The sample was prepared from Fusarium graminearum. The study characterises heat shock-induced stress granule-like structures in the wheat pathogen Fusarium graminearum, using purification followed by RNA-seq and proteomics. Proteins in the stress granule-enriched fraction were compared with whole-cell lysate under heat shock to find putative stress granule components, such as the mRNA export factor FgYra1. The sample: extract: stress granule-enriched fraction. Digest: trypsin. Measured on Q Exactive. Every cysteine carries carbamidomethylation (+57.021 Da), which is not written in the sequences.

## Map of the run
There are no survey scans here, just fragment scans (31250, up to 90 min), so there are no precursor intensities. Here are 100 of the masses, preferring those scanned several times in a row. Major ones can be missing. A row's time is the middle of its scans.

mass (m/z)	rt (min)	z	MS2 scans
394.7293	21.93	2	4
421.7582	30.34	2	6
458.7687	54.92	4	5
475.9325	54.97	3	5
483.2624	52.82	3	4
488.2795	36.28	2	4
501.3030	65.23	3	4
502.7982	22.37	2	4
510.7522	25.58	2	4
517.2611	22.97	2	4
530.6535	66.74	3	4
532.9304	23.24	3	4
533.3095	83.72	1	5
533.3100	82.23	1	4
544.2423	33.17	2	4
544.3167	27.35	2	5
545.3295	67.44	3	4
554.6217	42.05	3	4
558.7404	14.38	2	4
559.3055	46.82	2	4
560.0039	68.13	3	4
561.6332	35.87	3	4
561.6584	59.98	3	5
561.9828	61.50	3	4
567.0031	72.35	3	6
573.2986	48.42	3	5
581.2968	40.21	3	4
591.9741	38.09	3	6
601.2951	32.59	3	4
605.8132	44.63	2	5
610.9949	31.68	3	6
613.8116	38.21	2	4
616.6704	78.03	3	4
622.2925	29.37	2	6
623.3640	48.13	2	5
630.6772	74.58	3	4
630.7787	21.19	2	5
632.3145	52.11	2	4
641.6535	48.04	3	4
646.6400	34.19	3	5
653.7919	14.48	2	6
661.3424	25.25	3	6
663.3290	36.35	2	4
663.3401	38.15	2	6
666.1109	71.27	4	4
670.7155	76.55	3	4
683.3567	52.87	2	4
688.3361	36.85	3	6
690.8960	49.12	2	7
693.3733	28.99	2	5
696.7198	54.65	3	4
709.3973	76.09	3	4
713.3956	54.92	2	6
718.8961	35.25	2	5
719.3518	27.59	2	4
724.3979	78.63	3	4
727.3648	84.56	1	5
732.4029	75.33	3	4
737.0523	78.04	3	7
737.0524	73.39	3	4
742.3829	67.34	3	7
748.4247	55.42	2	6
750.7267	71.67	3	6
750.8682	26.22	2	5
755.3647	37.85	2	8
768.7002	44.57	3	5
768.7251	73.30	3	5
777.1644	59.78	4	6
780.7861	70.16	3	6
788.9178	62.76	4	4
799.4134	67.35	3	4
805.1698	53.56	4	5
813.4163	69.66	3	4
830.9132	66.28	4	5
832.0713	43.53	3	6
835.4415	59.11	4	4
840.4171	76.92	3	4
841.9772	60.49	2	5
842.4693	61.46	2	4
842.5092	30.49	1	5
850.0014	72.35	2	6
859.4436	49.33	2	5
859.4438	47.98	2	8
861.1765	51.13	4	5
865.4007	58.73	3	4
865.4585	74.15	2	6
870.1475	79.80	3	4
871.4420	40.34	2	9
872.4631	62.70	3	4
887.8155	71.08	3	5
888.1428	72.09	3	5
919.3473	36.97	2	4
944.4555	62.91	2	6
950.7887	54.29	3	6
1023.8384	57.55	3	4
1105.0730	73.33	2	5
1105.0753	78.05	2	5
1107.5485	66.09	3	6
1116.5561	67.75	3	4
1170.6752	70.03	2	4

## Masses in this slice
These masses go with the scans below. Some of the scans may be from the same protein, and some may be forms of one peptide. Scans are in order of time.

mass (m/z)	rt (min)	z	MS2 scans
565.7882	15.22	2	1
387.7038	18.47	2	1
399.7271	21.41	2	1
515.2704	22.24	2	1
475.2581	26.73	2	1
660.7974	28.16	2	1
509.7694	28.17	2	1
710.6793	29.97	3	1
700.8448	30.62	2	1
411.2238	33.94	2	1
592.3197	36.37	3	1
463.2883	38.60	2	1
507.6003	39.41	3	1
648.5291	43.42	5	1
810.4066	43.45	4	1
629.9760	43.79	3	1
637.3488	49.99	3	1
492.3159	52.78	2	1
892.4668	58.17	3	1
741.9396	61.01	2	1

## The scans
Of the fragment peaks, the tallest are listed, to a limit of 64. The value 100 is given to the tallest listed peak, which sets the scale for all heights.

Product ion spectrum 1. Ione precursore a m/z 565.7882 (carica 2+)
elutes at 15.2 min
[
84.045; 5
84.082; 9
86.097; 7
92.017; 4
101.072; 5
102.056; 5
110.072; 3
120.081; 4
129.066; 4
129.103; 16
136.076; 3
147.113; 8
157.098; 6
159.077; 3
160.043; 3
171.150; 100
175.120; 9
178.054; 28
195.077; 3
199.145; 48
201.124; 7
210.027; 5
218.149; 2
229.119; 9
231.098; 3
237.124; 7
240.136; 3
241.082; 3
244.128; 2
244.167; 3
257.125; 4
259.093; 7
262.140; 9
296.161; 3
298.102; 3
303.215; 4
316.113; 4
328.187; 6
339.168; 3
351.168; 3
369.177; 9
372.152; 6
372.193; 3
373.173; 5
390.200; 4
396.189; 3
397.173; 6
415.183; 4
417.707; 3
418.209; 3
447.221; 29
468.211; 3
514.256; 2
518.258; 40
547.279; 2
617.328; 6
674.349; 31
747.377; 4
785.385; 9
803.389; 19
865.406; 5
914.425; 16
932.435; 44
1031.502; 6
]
Proposed peptide: VVEEGVAGQDK
Est. probability: 0.99
Marked peaks:
ion	m/z
y1	147.113
y2	262.140
y3	390.200
y4	447.221
y5	518.258
y6	617.328
y7	674.349
y8	803.389
y9	932.435
y10	1031.502
b2	199.145
b3	328.187
b5	514.256
y1-H2O	129.103
y2-H2O	244.128
y3-H2O	372.193
y3-NH3	373.173
y8-H2O	785.385
y9-H2O	914.425
a2	171.150
internal AG	129.066
internal GV	157.098
internal VE-CO	201.124
internal VE	229.119
internal EE-CO	231.098
internal EE-H2O	241.082
internal AGQ	257.125
internal EE	259.093
internal EEG-H2O	298.102
internal EEG	316.113
internal AGQD	372.152
internal VEEG	415.183
imm. E-H2O	84.045
imm. K-NH3	84.082
imm. Q	101.072
imm. E	102.056

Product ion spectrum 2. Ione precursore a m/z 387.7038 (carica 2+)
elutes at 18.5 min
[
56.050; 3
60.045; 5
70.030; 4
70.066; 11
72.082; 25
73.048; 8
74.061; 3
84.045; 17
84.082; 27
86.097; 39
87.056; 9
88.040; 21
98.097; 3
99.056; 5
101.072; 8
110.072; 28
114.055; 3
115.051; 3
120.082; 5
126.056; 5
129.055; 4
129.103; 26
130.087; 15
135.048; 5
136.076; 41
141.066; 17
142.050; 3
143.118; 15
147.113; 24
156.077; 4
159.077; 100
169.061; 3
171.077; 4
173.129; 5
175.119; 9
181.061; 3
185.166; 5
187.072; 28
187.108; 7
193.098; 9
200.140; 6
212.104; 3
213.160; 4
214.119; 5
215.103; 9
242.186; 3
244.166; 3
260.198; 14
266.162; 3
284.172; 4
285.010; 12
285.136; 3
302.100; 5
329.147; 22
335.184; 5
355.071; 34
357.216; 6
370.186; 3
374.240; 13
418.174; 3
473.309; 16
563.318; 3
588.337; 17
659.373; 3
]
Proposed peptide: DADVNLK
Est. probability: 0.99
Marked peaks:
ion	m/z
y1	147.113
y2	260.198
y3	374.240
y4	473.309
y5	588.337
y6	659.373
b2	187.072
b3	302.100
y1-H2O	129.103
y1-NH3	130.087
y2-H2O	242.186
y3-NH3	357.216
b2-H2O	169.061
a1	88.040
a2	159.077
internal DV-CO	187.108
internal VN	214.119
internal DV	215.103
internal DVN	329.147
imm. V	72.082
imm. K-NH3	84.082
imm. L/I	86.097
imm. N	87.056

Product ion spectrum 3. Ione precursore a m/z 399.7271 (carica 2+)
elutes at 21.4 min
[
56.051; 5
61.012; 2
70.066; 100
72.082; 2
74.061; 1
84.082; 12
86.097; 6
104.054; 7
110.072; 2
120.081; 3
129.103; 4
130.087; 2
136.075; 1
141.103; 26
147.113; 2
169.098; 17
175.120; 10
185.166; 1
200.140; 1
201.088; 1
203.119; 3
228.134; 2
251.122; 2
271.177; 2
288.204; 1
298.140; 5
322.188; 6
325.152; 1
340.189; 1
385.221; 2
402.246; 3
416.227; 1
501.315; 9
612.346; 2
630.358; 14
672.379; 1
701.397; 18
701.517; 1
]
Proposed peptide: PAEVNLR
Est. probability: 0.99
Marked peaks:
ion	m/z
y1	175.120
y2	288.204
y3	402.246
y4	501.315
y5	630.358
y6	701.397
b2	169.098
b3	298.140
y2-NH3	271.177
y3-NH3	385.221
y5-H2O	612.346
a2	141.103
internal NL-CO	200.140
internal AE	201.088
internal NL	228.134
imm. P	70.066
imm. V	72.082
imm. L/I	86.097

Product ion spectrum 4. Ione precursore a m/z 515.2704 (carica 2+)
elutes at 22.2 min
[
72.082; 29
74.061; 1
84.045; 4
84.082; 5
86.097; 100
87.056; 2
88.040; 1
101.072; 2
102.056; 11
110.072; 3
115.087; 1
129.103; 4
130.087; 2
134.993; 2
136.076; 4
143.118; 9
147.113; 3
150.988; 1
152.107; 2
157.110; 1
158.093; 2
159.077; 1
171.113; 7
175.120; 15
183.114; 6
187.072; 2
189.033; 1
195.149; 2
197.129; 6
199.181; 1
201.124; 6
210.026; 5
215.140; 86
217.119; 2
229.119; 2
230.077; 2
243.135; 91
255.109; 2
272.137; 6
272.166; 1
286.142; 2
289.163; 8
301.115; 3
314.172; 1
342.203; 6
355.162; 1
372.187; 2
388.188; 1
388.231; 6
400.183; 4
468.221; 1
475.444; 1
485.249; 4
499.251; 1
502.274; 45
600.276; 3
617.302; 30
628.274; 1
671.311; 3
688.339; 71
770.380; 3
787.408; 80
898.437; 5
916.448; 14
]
Proposed peptide: LEVADNVNR
Est. probability: 0.99
Marked peaks:
ion	m/z
y1	175.120
y2	289.163
y3	388.231
y4	502.274
y5	617.302
y6	688.339
y7	787.408
y8	916.448
b2	243.135
b3	342.203
y1-H2O	157.110
y1-NH3	158.093
y2-NH3	272.137
y4-NH3	485.249
y5-NH3	600.276
y6-NH3	671.311
y7-NH3	770.380
y8-H2O	898.437
a2	215.140
internal VA-CO	143.118
internal AD-CO	159.077
internal VA	171.113
internal AD	187.072
internal EV-CO	201.124
internal EV	229.119
internal DN	230.077
internal VAD	286.142
internal ADN	301.115
internal VADN	400.183
imm. V	72.082
imm. E-H2O	84.045
imm. L/I	86.097
imm. N	87.056
imm. D	88.040
imm. E	102.056

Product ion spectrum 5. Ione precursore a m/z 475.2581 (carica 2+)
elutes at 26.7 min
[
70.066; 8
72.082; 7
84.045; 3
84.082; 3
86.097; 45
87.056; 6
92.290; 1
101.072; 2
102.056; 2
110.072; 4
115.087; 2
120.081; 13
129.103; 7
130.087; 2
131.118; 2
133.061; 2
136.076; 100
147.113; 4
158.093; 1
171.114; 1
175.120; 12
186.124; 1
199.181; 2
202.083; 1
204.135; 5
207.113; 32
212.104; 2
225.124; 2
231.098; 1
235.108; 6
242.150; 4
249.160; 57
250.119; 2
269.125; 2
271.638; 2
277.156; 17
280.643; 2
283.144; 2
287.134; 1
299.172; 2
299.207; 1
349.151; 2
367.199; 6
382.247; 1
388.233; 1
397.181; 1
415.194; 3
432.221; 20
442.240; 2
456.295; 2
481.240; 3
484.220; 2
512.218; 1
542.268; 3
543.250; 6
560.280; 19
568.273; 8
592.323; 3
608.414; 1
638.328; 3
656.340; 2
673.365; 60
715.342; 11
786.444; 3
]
Proposed peptide: YILQGAER
Est. probability: 0.99
Marked peaks:
ion	m/z
y1	175.120
y4	432.221
y5	560.280
y5++	280.643
y6	673.365
y7	786.444
b2	277.156
y1-NH3	158.093
y2-NH3	287.134
y4-NH3	415.194
y5-H2O	542.268
y5-NH3	543.250
y5-H2O++	271.638
y6-NH3	656.340
a2	249.160
internal LQ	242.150
internal LQG	299.172
imm. E-H2O	84.045
imm. L/I	86.097
imm. Q	101.072
imm. E	102.056
imm. Y	136.076

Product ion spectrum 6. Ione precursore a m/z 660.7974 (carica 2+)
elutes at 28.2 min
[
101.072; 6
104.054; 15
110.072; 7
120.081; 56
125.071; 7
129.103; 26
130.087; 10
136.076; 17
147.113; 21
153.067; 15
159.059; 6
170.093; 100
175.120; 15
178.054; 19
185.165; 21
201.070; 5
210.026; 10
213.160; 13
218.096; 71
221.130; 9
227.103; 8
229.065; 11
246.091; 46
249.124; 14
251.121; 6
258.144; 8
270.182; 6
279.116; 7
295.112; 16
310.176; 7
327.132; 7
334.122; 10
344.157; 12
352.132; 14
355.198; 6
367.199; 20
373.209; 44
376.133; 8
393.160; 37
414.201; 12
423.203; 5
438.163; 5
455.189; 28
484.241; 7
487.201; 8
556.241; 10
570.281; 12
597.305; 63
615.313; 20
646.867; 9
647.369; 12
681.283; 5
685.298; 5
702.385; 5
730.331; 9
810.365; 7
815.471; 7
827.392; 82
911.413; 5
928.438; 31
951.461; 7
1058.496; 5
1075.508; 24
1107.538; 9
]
Proposed peptide: NMFTPDNQPEK
Est. probability: 0.99
Marked peaks:
ion	m/z
y1	147.113
y3	373.209
y5	615.313
y7	827.392
y7++	414.201
y8	928.438
y9	1075.508
b2	246.091
b3	393.160
y1-H2O	129.103
y1-NH3	130.087
y2-H2O	258.144
y3-H2O	355.198
y4-NH3	484.241
y5-H2O	597.305
y7-NH3	810.365
y8-NH3	911.413
b2-NH3	229.065
b3-NH3	376.133
a2	218.096
internal FT-CO	221.130
internal PE	227.103
internal FT	249.124
internal MF-CO	251.121
internal MF	279.116
internal PDN	327.132
internal PDNQ	455.189
internal PDNQPE	681.283
imm. Q	101.072
imm. M	104.054
imm. F	120.081

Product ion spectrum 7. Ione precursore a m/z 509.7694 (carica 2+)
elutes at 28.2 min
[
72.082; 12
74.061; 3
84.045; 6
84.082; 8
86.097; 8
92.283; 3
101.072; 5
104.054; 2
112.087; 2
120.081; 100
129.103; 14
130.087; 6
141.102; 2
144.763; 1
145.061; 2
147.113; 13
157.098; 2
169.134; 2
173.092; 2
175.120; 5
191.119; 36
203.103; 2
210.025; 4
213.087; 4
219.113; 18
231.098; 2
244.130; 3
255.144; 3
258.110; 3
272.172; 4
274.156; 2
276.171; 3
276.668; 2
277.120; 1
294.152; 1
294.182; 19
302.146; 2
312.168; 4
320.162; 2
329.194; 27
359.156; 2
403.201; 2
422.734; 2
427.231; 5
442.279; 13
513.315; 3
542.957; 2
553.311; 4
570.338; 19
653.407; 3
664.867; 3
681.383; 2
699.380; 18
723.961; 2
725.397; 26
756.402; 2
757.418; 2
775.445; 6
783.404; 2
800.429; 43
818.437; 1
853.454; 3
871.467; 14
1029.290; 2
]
Proposed peptide: FATEQLGPR
Est. probability: 0.99
Marked peaks:
ion	m/z
y1	175.120
y2	272.172
y3	329.194
y4	442.279
y5	570.338
y6	699.380
y7	800.429
y8	871.467
b2	219.113
b3	320.162
y2-NH3	255.144
y3-NH3	312.168
y5-NH3	553.311
y7-NH3	783.404
y8-H2O	853.454
y8-H2O++	427.231
a2	191.119
internal AT	173.092
internal TE-CO	203.103
internal TE-H2O	213.087
internal TE	231.098
internal EQ	258.110
internal TEQ	359.156
imm. T	74.061
imm. E-H2O	84.045
imm. L/I	86.097
imm. Q	101.072
imm. R-NH3	112.087
imm. F	120.081
Likely co-fragmented peptide: SGVLRPDFK (2+, m/z 509.79): b2 145.061, y1 147.113, b3 244.130, y2 294.182, b5 513.315, b7 725.397, y6 775.445

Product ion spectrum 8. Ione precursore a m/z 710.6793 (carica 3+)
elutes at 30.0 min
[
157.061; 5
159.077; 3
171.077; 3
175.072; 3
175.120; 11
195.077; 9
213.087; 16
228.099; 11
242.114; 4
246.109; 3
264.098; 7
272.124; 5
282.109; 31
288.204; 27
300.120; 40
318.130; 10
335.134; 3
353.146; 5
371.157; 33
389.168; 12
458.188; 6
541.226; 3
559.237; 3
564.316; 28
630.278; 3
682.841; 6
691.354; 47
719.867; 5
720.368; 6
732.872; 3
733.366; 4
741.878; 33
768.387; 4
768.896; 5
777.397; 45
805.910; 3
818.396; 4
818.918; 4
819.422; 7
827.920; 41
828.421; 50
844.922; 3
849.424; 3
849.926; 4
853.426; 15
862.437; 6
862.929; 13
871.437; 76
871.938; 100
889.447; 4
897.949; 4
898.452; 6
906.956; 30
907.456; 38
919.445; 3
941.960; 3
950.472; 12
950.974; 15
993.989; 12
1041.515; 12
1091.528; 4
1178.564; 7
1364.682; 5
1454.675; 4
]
Proposed peptide: (+42.01)-TSSASTATPSRPQHDFELR
Est. probability: 0.99
Marked peaks:
ion	m/z
y1	175.120
y2	288.204
y4	564.316
y8	1041.515
y11++	691.354
y12++	741.878
y13++	777.397
y14++	827.920
y15++	871.437
y16++	906.956
y17++	950.472
y18++	993.989
b3	318.130
b4	389.168
y11-NH3	1364.682
y11-NH3++	682.841
y12-H2O++	732.872
y12-NH3++	733.366
y13-H2O++	768.387
y14-H2O++	818.918
y15-H2O++	862.437
y15-NH3++	862.929
y16-H2O++	897.949
y17-NH3++	941.960
b2-H2O	213.087
b3-H2O	300.120
b4-H2O	371.157
b5-H2O	458.188
b6-H2O	559.237
b7-H2O	630.278
internal SS-H2O	157.061
internal SA	159.077
internal SS	175.072
internal SSA-H2O	228.099
internal SSA	246.109
y14-H2O++ iso1	819.422
y14++ iso1	828.421
y15++ iso1	871.938
y16-H2O++ iso1	898.452
y16++ iso1	907.456
y17++ iso1	950.974

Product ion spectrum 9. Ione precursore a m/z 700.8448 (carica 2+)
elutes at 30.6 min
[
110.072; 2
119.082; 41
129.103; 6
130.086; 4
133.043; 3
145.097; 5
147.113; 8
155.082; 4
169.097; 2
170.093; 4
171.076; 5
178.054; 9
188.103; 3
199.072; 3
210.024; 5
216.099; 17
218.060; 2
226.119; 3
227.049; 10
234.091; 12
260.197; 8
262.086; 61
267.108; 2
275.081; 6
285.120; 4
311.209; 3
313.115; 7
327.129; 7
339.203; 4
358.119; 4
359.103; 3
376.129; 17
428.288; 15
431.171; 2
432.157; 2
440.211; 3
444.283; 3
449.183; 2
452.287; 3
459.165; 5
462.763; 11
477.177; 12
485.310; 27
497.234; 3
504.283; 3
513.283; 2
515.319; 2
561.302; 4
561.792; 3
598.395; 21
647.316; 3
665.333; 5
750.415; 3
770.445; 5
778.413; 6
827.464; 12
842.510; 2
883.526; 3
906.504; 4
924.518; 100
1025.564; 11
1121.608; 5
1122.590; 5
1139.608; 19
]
Proposed peptide: TCNTPGGDIGPALK
Est. probability: 0.99
Marked peaks:
ion	m/z
y1	147.113
y2	260.197
y4	428.288
y5	485.310
y6	598.395
y8	770.445
y9	827.464
y10	924.518
y10++	462.763
y11	1025.564
y11++	513.283
y12	1139.608
b2	262.086
b3	376.129
b4	477.177
y1-H2O	129.103
y1-NH3	130.086
y10-H2O	906.504
y11-H2O++	504.283
y12-H2O	1121.608
y12-NH3	1122.590
y12-H2O++	561.302
y12-NH3++	561.792
b3-H2O	358.119
b3-NH3	359.103
b4-H2O	459.165
a2	234.091
a4	449.183
internal PG	155.082
internal PA	169.097
internal NT-CO	188.103
internal NT	216.099
internal GPA	226.119
internal CN	275.081
internal PGGD	327.129
internal IGPA	339.203
internal PGGDIG	497.234
imm. C(cam)	133.043

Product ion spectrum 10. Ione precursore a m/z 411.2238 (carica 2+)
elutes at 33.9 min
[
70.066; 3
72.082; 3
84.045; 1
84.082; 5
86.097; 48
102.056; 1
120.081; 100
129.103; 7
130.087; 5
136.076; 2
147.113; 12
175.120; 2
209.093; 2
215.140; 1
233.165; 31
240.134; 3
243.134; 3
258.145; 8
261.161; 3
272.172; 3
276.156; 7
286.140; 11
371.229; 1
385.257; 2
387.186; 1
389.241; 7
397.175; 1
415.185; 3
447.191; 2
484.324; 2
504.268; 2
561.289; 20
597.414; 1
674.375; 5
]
Proposed peptide: FLGDLEK
Est. probability: 0.99
Marked peaks:
ion	m/z
y1	147.113
y2	276.156
y3	389.241
y4	504.268
y5	561.289
y6	674.375
b2	261.161
y1-H2O	129.103
y1-NH3	130.087
y2-H2O	258.145
y3-H2O	371.229
a2	233.165
internal LE-CO	215.140
internal LE	243.134
internal LGD	286.140
internal GDLE	415.185
imm. E-H2O	84.045
imm. K-NH3	84.082
imm. L/I	86.097
imm. E	102.056
imm. F	120.081

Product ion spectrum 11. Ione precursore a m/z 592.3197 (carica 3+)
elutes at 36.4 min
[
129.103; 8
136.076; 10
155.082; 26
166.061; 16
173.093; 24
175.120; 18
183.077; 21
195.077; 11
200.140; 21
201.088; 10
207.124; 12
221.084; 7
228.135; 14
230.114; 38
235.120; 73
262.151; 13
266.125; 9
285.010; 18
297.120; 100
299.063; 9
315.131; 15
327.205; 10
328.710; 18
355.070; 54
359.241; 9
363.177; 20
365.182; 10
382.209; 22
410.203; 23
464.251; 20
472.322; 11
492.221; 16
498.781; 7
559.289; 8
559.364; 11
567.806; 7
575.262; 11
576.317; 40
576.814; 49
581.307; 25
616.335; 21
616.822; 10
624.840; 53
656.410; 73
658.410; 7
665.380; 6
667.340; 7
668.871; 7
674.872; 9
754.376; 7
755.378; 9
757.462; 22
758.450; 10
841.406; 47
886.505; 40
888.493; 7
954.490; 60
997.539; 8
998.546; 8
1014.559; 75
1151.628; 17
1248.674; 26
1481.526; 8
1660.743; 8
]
Proposed peptide: EANLVPHQETPSIIAR
Est. probability: 0.99
Marked peaks:
ion	m/z
y1	175.120
y3	359.241
y4	472.322
y5	559.364
y6	656.410
y6++	328.710
y7	757.462
y8	886.505
y9	1014.559
y10	1151.628
y10++	576.317
y11	1248.674
y11++	624.840
b2	201.088
b3	315.131
y9-NH3	997.539
y9-H2O++	498.781
y10-NH3++	567.806
y11-NH3++	616.335
y12-H2O++	665.380
b2-H2O	183.077
b3-H2O	297.120
b4-H2O	410.203
a2	173.093
internal NL-CO	200.140
internal PH-CO	207.124
internal NL	228.135
internal PH	235.120
internal HQ	266.125
internal NLV	327.205
internal PHQ	363.177
internal PHQE	492.221
y10++ iso1	576.814
y9-NH3 iso1	998.546

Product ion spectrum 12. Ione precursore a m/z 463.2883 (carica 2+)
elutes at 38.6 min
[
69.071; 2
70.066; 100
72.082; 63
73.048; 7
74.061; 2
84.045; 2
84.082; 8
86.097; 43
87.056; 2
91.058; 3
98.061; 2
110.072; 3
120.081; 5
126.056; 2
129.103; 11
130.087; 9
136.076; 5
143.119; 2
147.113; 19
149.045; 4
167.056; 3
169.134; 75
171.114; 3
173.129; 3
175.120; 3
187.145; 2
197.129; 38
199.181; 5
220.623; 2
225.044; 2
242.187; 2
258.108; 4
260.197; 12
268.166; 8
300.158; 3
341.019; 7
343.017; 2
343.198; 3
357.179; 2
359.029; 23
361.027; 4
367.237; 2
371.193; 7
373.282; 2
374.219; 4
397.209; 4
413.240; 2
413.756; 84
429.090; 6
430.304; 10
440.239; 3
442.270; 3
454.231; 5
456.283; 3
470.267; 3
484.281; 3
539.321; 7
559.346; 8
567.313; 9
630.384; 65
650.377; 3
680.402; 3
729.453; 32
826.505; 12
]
Proposed peptide: VPVAEGLLK
Est. probability: 0.99
Marked peaks:
ion	m/z
y1	147.113
y2	260.197
y3	373.282
y4	430.304
y5	559.346
y6	630.384
y7	729.453
y8	826.505
y8++	413.756
b2	197.129
b4	367.237
y1-H2O	129.103
y1-NH3	130.087
y2-H2O	242.187
a2	169.134
internal VA-CO	143.119
internal VA	171.114
internal AEG	258.108
internal PVA	268.166
internal VAE	300.158
internal VAEG	357.179
internal AEGL	371.193
internal PVAE	397.209
internal EGLL	413.240
internal PVAEG	454.231
internal PVAEGL	567.313
imm. P	70.066
imm. V	72.082
imm. E-H2O	84.045
imm. K-NH3	84.082
imm. L/I	86.097

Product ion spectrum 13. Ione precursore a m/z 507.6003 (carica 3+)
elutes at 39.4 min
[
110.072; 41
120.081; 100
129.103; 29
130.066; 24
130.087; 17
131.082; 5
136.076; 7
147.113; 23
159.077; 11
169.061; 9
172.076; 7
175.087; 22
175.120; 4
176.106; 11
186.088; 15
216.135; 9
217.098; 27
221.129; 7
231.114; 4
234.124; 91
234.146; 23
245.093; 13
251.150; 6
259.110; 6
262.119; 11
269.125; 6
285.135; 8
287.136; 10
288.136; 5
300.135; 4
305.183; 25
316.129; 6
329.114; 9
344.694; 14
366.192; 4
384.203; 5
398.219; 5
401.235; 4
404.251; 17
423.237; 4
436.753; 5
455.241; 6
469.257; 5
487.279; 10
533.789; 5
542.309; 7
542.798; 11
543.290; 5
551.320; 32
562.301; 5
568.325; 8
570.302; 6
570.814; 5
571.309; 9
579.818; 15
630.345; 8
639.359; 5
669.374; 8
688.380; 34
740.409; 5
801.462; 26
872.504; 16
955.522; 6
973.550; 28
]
Proposed peptide: NFTGQTALHFVASK
Est. probability: 0.99
Marked peaks:
ion	m/z
y1	147.113
y2	234.146
y3	305.183
y4	404.251
y5	551.320
y6	688.380
y6++	344.694
y7	801.462
y7++	401.235
y8	872.504
y8++	436.753
y9	973.550
y9++	487.279
y11++	579.818
y12++	630.345
b2	262.119
y1-H2O	129.103
y1-NH3	130.087
y2-H2O	216.135
y10-NH3++	542.798
y11-H2O++	570.814
y11-NH3++	571.309
b2-NH3	245.093
a2	234.124
internal TG-CO	131.082
internal TG	159.077
internal GQ	186.088
internal LH	251.150
internal TGQ-H2O	269.125
internal HF	285.135
internal TGQ	287.136
internal HFV	384.203
internal LHF	398.219
internal TALH	423.237
internal HFVA	455.241
internal ALHF	469.257
imm. H	110.072
imm. F	120.081

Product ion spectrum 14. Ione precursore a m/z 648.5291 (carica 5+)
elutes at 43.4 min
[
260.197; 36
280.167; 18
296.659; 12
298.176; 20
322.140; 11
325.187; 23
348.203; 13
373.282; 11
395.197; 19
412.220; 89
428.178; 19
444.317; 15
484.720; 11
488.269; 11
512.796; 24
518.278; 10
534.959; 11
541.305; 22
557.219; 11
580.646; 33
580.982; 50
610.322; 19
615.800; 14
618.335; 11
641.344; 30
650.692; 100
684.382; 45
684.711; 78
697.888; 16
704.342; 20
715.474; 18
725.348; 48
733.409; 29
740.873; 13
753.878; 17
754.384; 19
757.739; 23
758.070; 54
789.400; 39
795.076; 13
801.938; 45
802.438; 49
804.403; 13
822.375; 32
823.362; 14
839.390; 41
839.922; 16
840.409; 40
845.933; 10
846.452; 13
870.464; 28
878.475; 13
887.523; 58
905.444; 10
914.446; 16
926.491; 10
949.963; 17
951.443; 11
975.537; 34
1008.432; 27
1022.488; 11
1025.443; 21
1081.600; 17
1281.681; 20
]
Proposed peptide: SPLNPTDNEGYTPLHHAIAEGHGDTAVALLK
Est. probability: 0.98
Marked peaks:
ion	m/z
y2	260.197
y3	373.282
y4	444.317
y7	715.474
y9	887.523
y10++	512.796
y11	1081.600
y11++	541.305
y13	1281.681
y13++	641.344
y14++	697.888
y15++	733.409
y16++	801.938
y16+++	534.959
y17++	870.464
y17+++	580.646
y18+++	618.335
y19++	975.537
y19+++	650.692
y22+++	757.739
b3	298.176
b4	412.220
b6	610.322
b7	725.348
b8	839.390
b3-H2O	280.167
b4-NH3	395.197
b10-NH3	1008.432
internal GYT	322.140
internal PLN	325.187
internal PLH	348.203
internal NPTD	428.178
internal PTDNE	557.219
y17+++ iso1	580.982
y22+++ iso1	758.070
y16++ iso1	802.438

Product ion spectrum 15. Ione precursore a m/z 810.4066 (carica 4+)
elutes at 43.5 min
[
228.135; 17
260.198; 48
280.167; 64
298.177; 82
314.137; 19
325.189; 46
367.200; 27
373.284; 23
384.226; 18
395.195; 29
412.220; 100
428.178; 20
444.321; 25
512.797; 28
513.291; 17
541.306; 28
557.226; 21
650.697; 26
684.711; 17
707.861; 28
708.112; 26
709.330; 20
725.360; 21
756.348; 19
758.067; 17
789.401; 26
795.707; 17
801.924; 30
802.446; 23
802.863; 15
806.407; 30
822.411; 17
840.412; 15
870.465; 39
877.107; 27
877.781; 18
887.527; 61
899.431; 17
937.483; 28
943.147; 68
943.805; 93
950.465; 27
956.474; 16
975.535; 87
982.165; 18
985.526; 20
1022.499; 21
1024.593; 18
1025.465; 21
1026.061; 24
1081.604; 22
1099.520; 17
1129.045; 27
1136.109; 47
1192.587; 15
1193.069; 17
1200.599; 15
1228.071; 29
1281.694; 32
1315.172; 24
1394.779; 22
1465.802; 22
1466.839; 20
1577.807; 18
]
Same neutral mass as scan 14, in a different charge state and at about the same time. Recurring here: that scan's y10++, y11, y11++, y13, y16++, y17++, y19++ and y19+++.
Proposed peptide: SPLNPTDNEGYTPLHHAIAEGHGDTAVALLK
Est. probability: 0.99
Marked peaks:
ion	m/z
y2	260.198
y3	373.284
y4	444.321
y9	887.527
y10	1024.593
y10++	512.797
y11	1081.604
y11++	541.306
y13	1281.694
y14	1394.779
y15	1465.802
y16++	801.924
y17++	870.465
y19++	975.535
y19+++	650.697
y20++	1026.061
y22++	1136.109
y23++	1200.599
y25++	1315.172
y25+++	877.107
y27+++	943.147
b3	298.177
b4	412.220
b7	725.360
b10	1025.465
b26+++	899.431
b3-H2O	280.167
b4-NH3	395.195
b21-NH3++	1099.520
a4	384.226
internal LN	228.135
internal PTD	314.137
internal PLN	325.189
internal NPTD	428.178
internal PTDNE	557.226

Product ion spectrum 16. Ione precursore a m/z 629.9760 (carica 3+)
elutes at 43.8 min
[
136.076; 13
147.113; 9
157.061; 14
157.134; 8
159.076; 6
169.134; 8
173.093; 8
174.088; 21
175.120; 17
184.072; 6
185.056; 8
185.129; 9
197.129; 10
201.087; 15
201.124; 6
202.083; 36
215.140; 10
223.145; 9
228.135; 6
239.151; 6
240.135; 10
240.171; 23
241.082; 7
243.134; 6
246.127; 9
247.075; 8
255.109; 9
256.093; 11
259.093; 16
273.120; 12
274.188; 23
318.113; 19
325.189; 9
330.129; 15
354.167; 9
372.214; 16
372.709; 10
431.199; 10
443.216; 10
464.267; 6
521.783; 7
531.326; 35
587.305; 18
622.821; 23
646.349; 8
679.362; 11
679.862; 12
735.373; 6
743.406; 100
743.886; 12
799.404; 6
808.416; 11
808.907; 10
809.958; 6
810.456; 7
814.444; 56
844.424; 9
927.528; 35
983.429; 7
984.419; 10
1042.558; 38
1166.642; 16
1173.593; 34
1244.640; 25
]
Proposed peptide: NSAEELAMDLAPDKEVR
Est. probability: 0.99
Marked peaks:
ion	m/z
y1	175.120
y2	274.188
y4	531.326
y5	646.349
y6	743.406
y7	814.444
y8	927.528
y8++	464.267
y9	1042.558
y9++	521.783
y10	1173.593
y10++	587.305
y11	1244.640
y11++	622.821
y12++	679.362
y13++	743.886
y14++	808.416
b2	202.083
b3	273.120
y13-NH3++	735.373
y14-H2O++	799.404
b2-H2O	184.072
b2-NH3	185.056
b3-H2O	255.109
b3-NH3	256.093
a2	174.088
internal LA-CO	157.134
internal SA	159.076
internal AE-CO	173.093
internal LA	185.129
internal AE	201.087
internal EL-CO	215.140
internal EE-H2O	241.082
internal EL	243.134
internal MD	247.075
internal EE	259.093
internal AMD	318.113
internal AEE	330.129
internal LAMD	431.199
internal AEEL	443.216
y12++ iso1	679.862

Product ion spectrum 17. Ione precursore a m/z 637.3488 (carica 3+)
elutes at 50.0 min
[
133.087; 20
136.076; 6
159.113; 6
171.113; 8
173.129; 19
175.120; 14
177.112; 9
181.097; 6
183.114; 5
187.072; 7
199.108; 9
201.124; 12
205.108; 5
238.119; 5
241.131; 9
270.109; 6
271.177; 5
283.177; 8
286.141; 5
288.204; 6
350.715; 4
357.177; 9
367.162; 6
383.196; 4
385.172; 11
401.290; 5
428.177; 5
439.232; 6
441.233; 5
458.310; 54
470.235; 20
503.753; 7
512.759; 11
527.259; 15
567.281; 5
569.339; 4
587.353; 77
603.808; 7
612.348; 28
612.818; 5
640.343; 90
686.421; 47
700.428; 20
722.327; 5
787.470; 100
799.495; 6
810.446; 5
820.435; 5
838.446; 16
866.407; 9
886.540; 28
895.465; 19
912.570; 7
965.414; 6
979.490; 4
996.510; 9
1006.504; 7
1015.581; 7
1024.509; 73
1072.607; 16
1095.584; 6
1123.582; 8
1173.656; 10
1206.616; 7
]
Proposed peptide: TRPDGLPTGEVTVEGLLR
Est. probability: 0.99
Marked peaks:
ion	m/z
y1	175.120
y2	288.204
y3	401.290
y4	458.310
y5	587.353
y6	686.421
y7	787.470
y8	886.540
y9	1015.581
y10	1072.607
y11	1173.656
b4	470.235
b5	527.259
b6	640.343
b8	838.446
b9	895.465
b10	1024.509
b10++	512.759
b11	1123.582
b12++	612.818
y2-NH3	271.177
y5-H2O	569.339
b2-NH3	241.131
b8-H2O	820.435
b9-H2O++	439.232
b10-H2O	1006.504
b10-H2O++	503.753
b12-H2O	1206.616
b12-H2O++	603.808
a6	612.348
a8	810.446
a10	996.510
a11	1095.584
internal GL	171.113
internal VT-CO	173.129
internal PT-H2O	181.097
internal VT-H2O	183.114
internal GE	187.072
internal PT	199.108
internal VT	201.124
internal PDG	270.109
internal DGL	286.141
internal PDGL	383.196
internal PTGE	385.172

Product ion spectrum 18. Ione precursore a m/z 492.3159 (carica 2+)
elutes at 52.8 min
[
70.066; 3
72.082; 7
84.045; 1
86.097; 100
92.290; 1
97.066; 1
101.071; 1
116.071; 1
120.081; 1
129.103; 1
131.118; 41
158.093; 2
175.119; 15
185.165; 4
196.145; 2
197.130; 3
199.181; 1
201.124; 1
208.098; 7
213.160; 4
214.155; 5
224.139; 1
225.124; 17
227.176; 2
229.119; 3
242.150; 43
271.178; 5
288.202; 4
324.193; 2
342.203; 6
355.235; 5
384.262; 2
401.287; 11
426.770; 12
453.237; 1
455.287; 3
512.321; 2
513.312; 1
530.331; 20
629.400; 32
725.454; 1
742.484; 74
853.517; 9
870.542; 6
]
Proposed peptide: LQLVELIR
Est. probability: 0.99
Marked peaks:
ion	m/z
y1	175.119
y2	288.202
y3	401.287
y4	530.331
y5	629.400
y6	742.484
y7	870.542
b2	242.150
b3	355.235
y1-NH3	158.093
y2-NH3	271.178
y3-NH3	384.262
y4-H2O	512.321
y6-NH3	725.454
y7-NH3	853.517
y7-H2O++	426.770
b2-H2O	224.139
b2-NH3	225.124
a2	214.155
internal LV-CO	185.165
internal LI-CO	199.181
internal VE-CO	201.124
internal LV	213.160
internal LI	227.176
internal VE	229.119
internal LVE-H2O	324.193
internal LVE	342.203
internal LVEL	455.287
imm. V	72.082
imm. E-H2O	84.045
imm. L/I	86.097
imm. Q	101.071

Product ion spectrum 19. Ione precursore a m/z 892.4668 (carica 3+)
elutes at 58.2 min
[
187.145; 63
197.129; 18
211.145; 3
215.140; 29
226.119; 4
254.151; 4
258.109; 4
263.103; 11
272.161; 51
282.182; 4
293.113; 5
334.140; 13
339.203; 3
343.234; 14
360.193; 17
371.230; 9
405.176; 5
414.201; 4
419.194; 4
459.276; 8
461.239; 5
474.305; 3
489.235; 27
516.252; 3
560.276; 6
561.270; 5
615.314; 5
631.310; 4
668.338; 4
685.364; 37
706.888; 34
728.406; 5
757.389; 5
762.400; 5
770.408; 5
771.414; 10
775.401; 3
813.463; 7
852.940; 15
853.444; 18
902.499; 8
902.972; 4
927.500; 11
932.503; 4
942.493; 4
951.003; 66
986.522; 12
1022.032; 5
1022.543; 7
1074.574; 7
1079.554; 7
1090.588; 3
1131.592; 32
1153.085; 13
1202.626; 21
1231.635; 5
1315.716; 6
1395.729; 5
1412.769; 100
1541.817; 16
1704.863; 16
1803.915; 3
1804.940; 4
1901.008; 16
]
Proposed peptide: TIGVFDAAPVYEPLAGFNKPEGNLR
Est. probability: 0.99
Marked peaks:
ion	m/z
y6	685.364
y7	813.463
y8	927.500
y9	1074.574
y10	1131.592
y11	1202.626
y12	1315.716
y13	1412.769
y13++	706.888
y14	1541.817
y14++	771.414
y15	1704.863
y15++	852.940
y17	1901.008
y17++	951.003
y18++	986.522
y19++	1022.032
y20++	1079.554
y21++	1153.085
b2	215.140
b3	272.161
b4	371.230
b8	775.401
y6-NH3	668.338
y13-NH3	1395.729
y14-H2O++	762.400
y17-NH3++	942.493
b2-H2O	197.129
b3-H2O	254.151
b6-H2O	615.314
b8-H2O	757.389
a2	187.145
a4	343.234
internal PL	211.145
internal DAA	258.109
internal FD	263.103
internal PLA	282.182
internal YE	293.113
internal FDA	334.140
internal AAPV	339.203
internal PVY	360.193
internal FDAA	405.176
internal EGNL	414.201
internal GVFD	419.194
internal PVYE	489.235
y15++ iso1	853.444
y19++ iso1	1022.543

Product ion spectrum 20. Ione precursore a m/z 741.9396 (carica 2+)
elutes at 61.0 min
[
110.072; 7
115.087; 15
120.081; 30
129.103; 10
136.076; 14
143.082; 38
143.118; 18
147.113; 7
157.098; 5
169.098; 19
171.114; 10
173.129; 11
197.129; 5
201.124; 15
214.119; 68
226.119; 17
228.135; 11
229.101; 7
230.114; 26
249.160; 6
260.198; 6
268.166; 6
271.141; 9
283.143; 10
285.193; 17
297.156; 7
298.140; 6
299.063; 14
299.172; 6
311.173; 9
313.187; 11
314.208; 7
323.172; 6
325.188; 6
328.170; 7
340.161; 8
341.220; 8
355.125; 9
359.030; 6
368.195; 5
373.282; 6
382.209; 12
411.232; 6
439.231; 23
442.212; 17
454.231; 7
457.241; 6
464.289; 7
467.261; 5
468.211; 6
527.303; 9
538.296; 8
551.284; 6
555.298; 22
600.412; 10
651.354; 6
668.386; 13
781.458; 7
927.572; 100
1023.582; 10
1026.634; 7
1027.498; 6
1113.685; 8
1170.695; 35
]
Proposed peptide: AAAVGSVPMVNILLK
Est. probability: 0.99
Marked peaks:
ion	m/z
y1	147.113
y2	260.198
y3	373.282
y5	600.412
y8	927.572
y8++	464.289
y9	1026.634
y11	1170.695
b2	143.082
b3	214.119
b4	313.187
b6	457.241
y1-H2O	129.103
b6-H2O	439.231
b7-H2O	538.296
a2	115.087
a4	285.193
internal AV-CO	143.118
internal VG	157.098
internal AV	171.114
internal VP	197.129
internal NI	228.135
internal PM	229.101
internal AAVG	299.172
internal VPM	328.170
internal NIL	341.220
internal PMVN	442.212
internal PMVNI	555.298
internal PMVNIL	668.386

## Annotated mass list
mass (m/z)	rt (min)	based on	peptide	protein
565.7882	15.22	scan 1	VVEEGVAGQDK	Eukaryotic translation initiation factor 2A (A0A2H3FFZ5)
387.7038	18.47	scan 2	DADVNLK	Uncharacterized protein (A0A2H3FU75)
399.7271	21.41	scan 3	PAEVNLR	SURF1-like protein (A0A2H3GTC9)
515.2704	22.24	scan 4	LEVADNVNR	CTLH domain-containing protein (A0A2H3HS39)
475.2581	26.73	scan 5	YILQGAER	Uncharacterized protein (A0A2H3FU75)
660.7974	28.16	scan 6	NMFTPDNQPEK	SURF1-like protein (A0A2H3GTC9)
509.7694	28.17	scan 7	FATEQLGPR	CTLH domain-containing protein (A0A2H3HS39)
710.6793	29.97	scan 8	(+42.01)-TSSASTATPSRPQHDFELR	CTLH domain-containing protein (A0A2H3HS39)
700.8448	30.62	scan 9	TCNTPGGDIGPALK	CTLH domain-containing protein (A0A2H3HS39)
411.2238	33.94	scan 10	FLGDLEK	CTLH domain-containing protein (A0A2H3HS39)
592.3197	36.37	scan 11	EANLVPHQETPSIIAR	CTLH domain-containing protein (A0A2H3HS39)
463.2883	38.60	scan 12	VPVAEGLLK	Uncharacterized protein (A0A2H3FU75)
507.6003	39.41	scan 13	NFTGQTALHFVASK	Uncharacterized protein (A0A2H3FU75)
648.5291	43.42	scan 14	SPLNPTDNEGYTPLHHAIAEGHGDTAVALLK	Uncharacterized protein (A0A2H3FU75)
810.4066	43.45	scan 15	SPLNPTDNEGYTPLHHAIAEGHGDTAVALLK	Uncharacterized protein (A0A2H3FU75)
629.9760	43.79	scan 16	NSAEELAMDLAPDKEVR	Uncharacterized protein (A0A2H3FU75)
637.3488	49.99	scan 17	TRPDGLPTGEVTVEGLLR	SURF1-like protein (A0A2H3GTC9)
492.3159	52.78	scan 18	LQLVELIR	CTLH domain-containing protein (A0A2H3HS39)
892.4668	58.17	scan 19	TIGVFDAAPVYEPLAGFNKPEGNLR	Eukaryotic translation initiation factor 2A (A0A2H3FFZ5)
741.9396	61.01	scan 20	AAAVGSVPMVNILLK	Uncharacterized protein (A0A2H3FU75)

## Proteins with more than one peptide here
- Scans 1 and 19: 2 peptides of Eukaryotic translation initiation factor 2A (FUG_LOCUS356347, A0A2H3FFZ5, Gibberella zeae). These scans cover residues 14-38 and 111-121 of its 676 residues.
- Scans 2, 5, 12, 13, 14, 15, 16 and 20: 7 peptides of Uncharacterized protein (FUG_LOCUS580614, A0A2H3FU75, Gibberella zeae). These scans cover residues 18-26, 97-117, 147-161, 164-194, 203-219 and 221-228 of its 235 residues.
- Scans 3, 6 and 17: 3 peptides of SURF1-like protein (FUG_LOCUS251739, A0A2H3GTC9, Gibberella zeae). These scans cover residues 175-192, 198-208 and 254-260 of its 302 residues.
- Scans 4, 7, 8, 9, 10, 11 and 18: 7 peptides of CTLH domain-containing protein (FUG_LOCUS477674, A0A2H3HS39, Gibberella zeae). These scans cover residues 2-20, 54-69, 109-139, 146-152 and 178-186 of its 253 residues.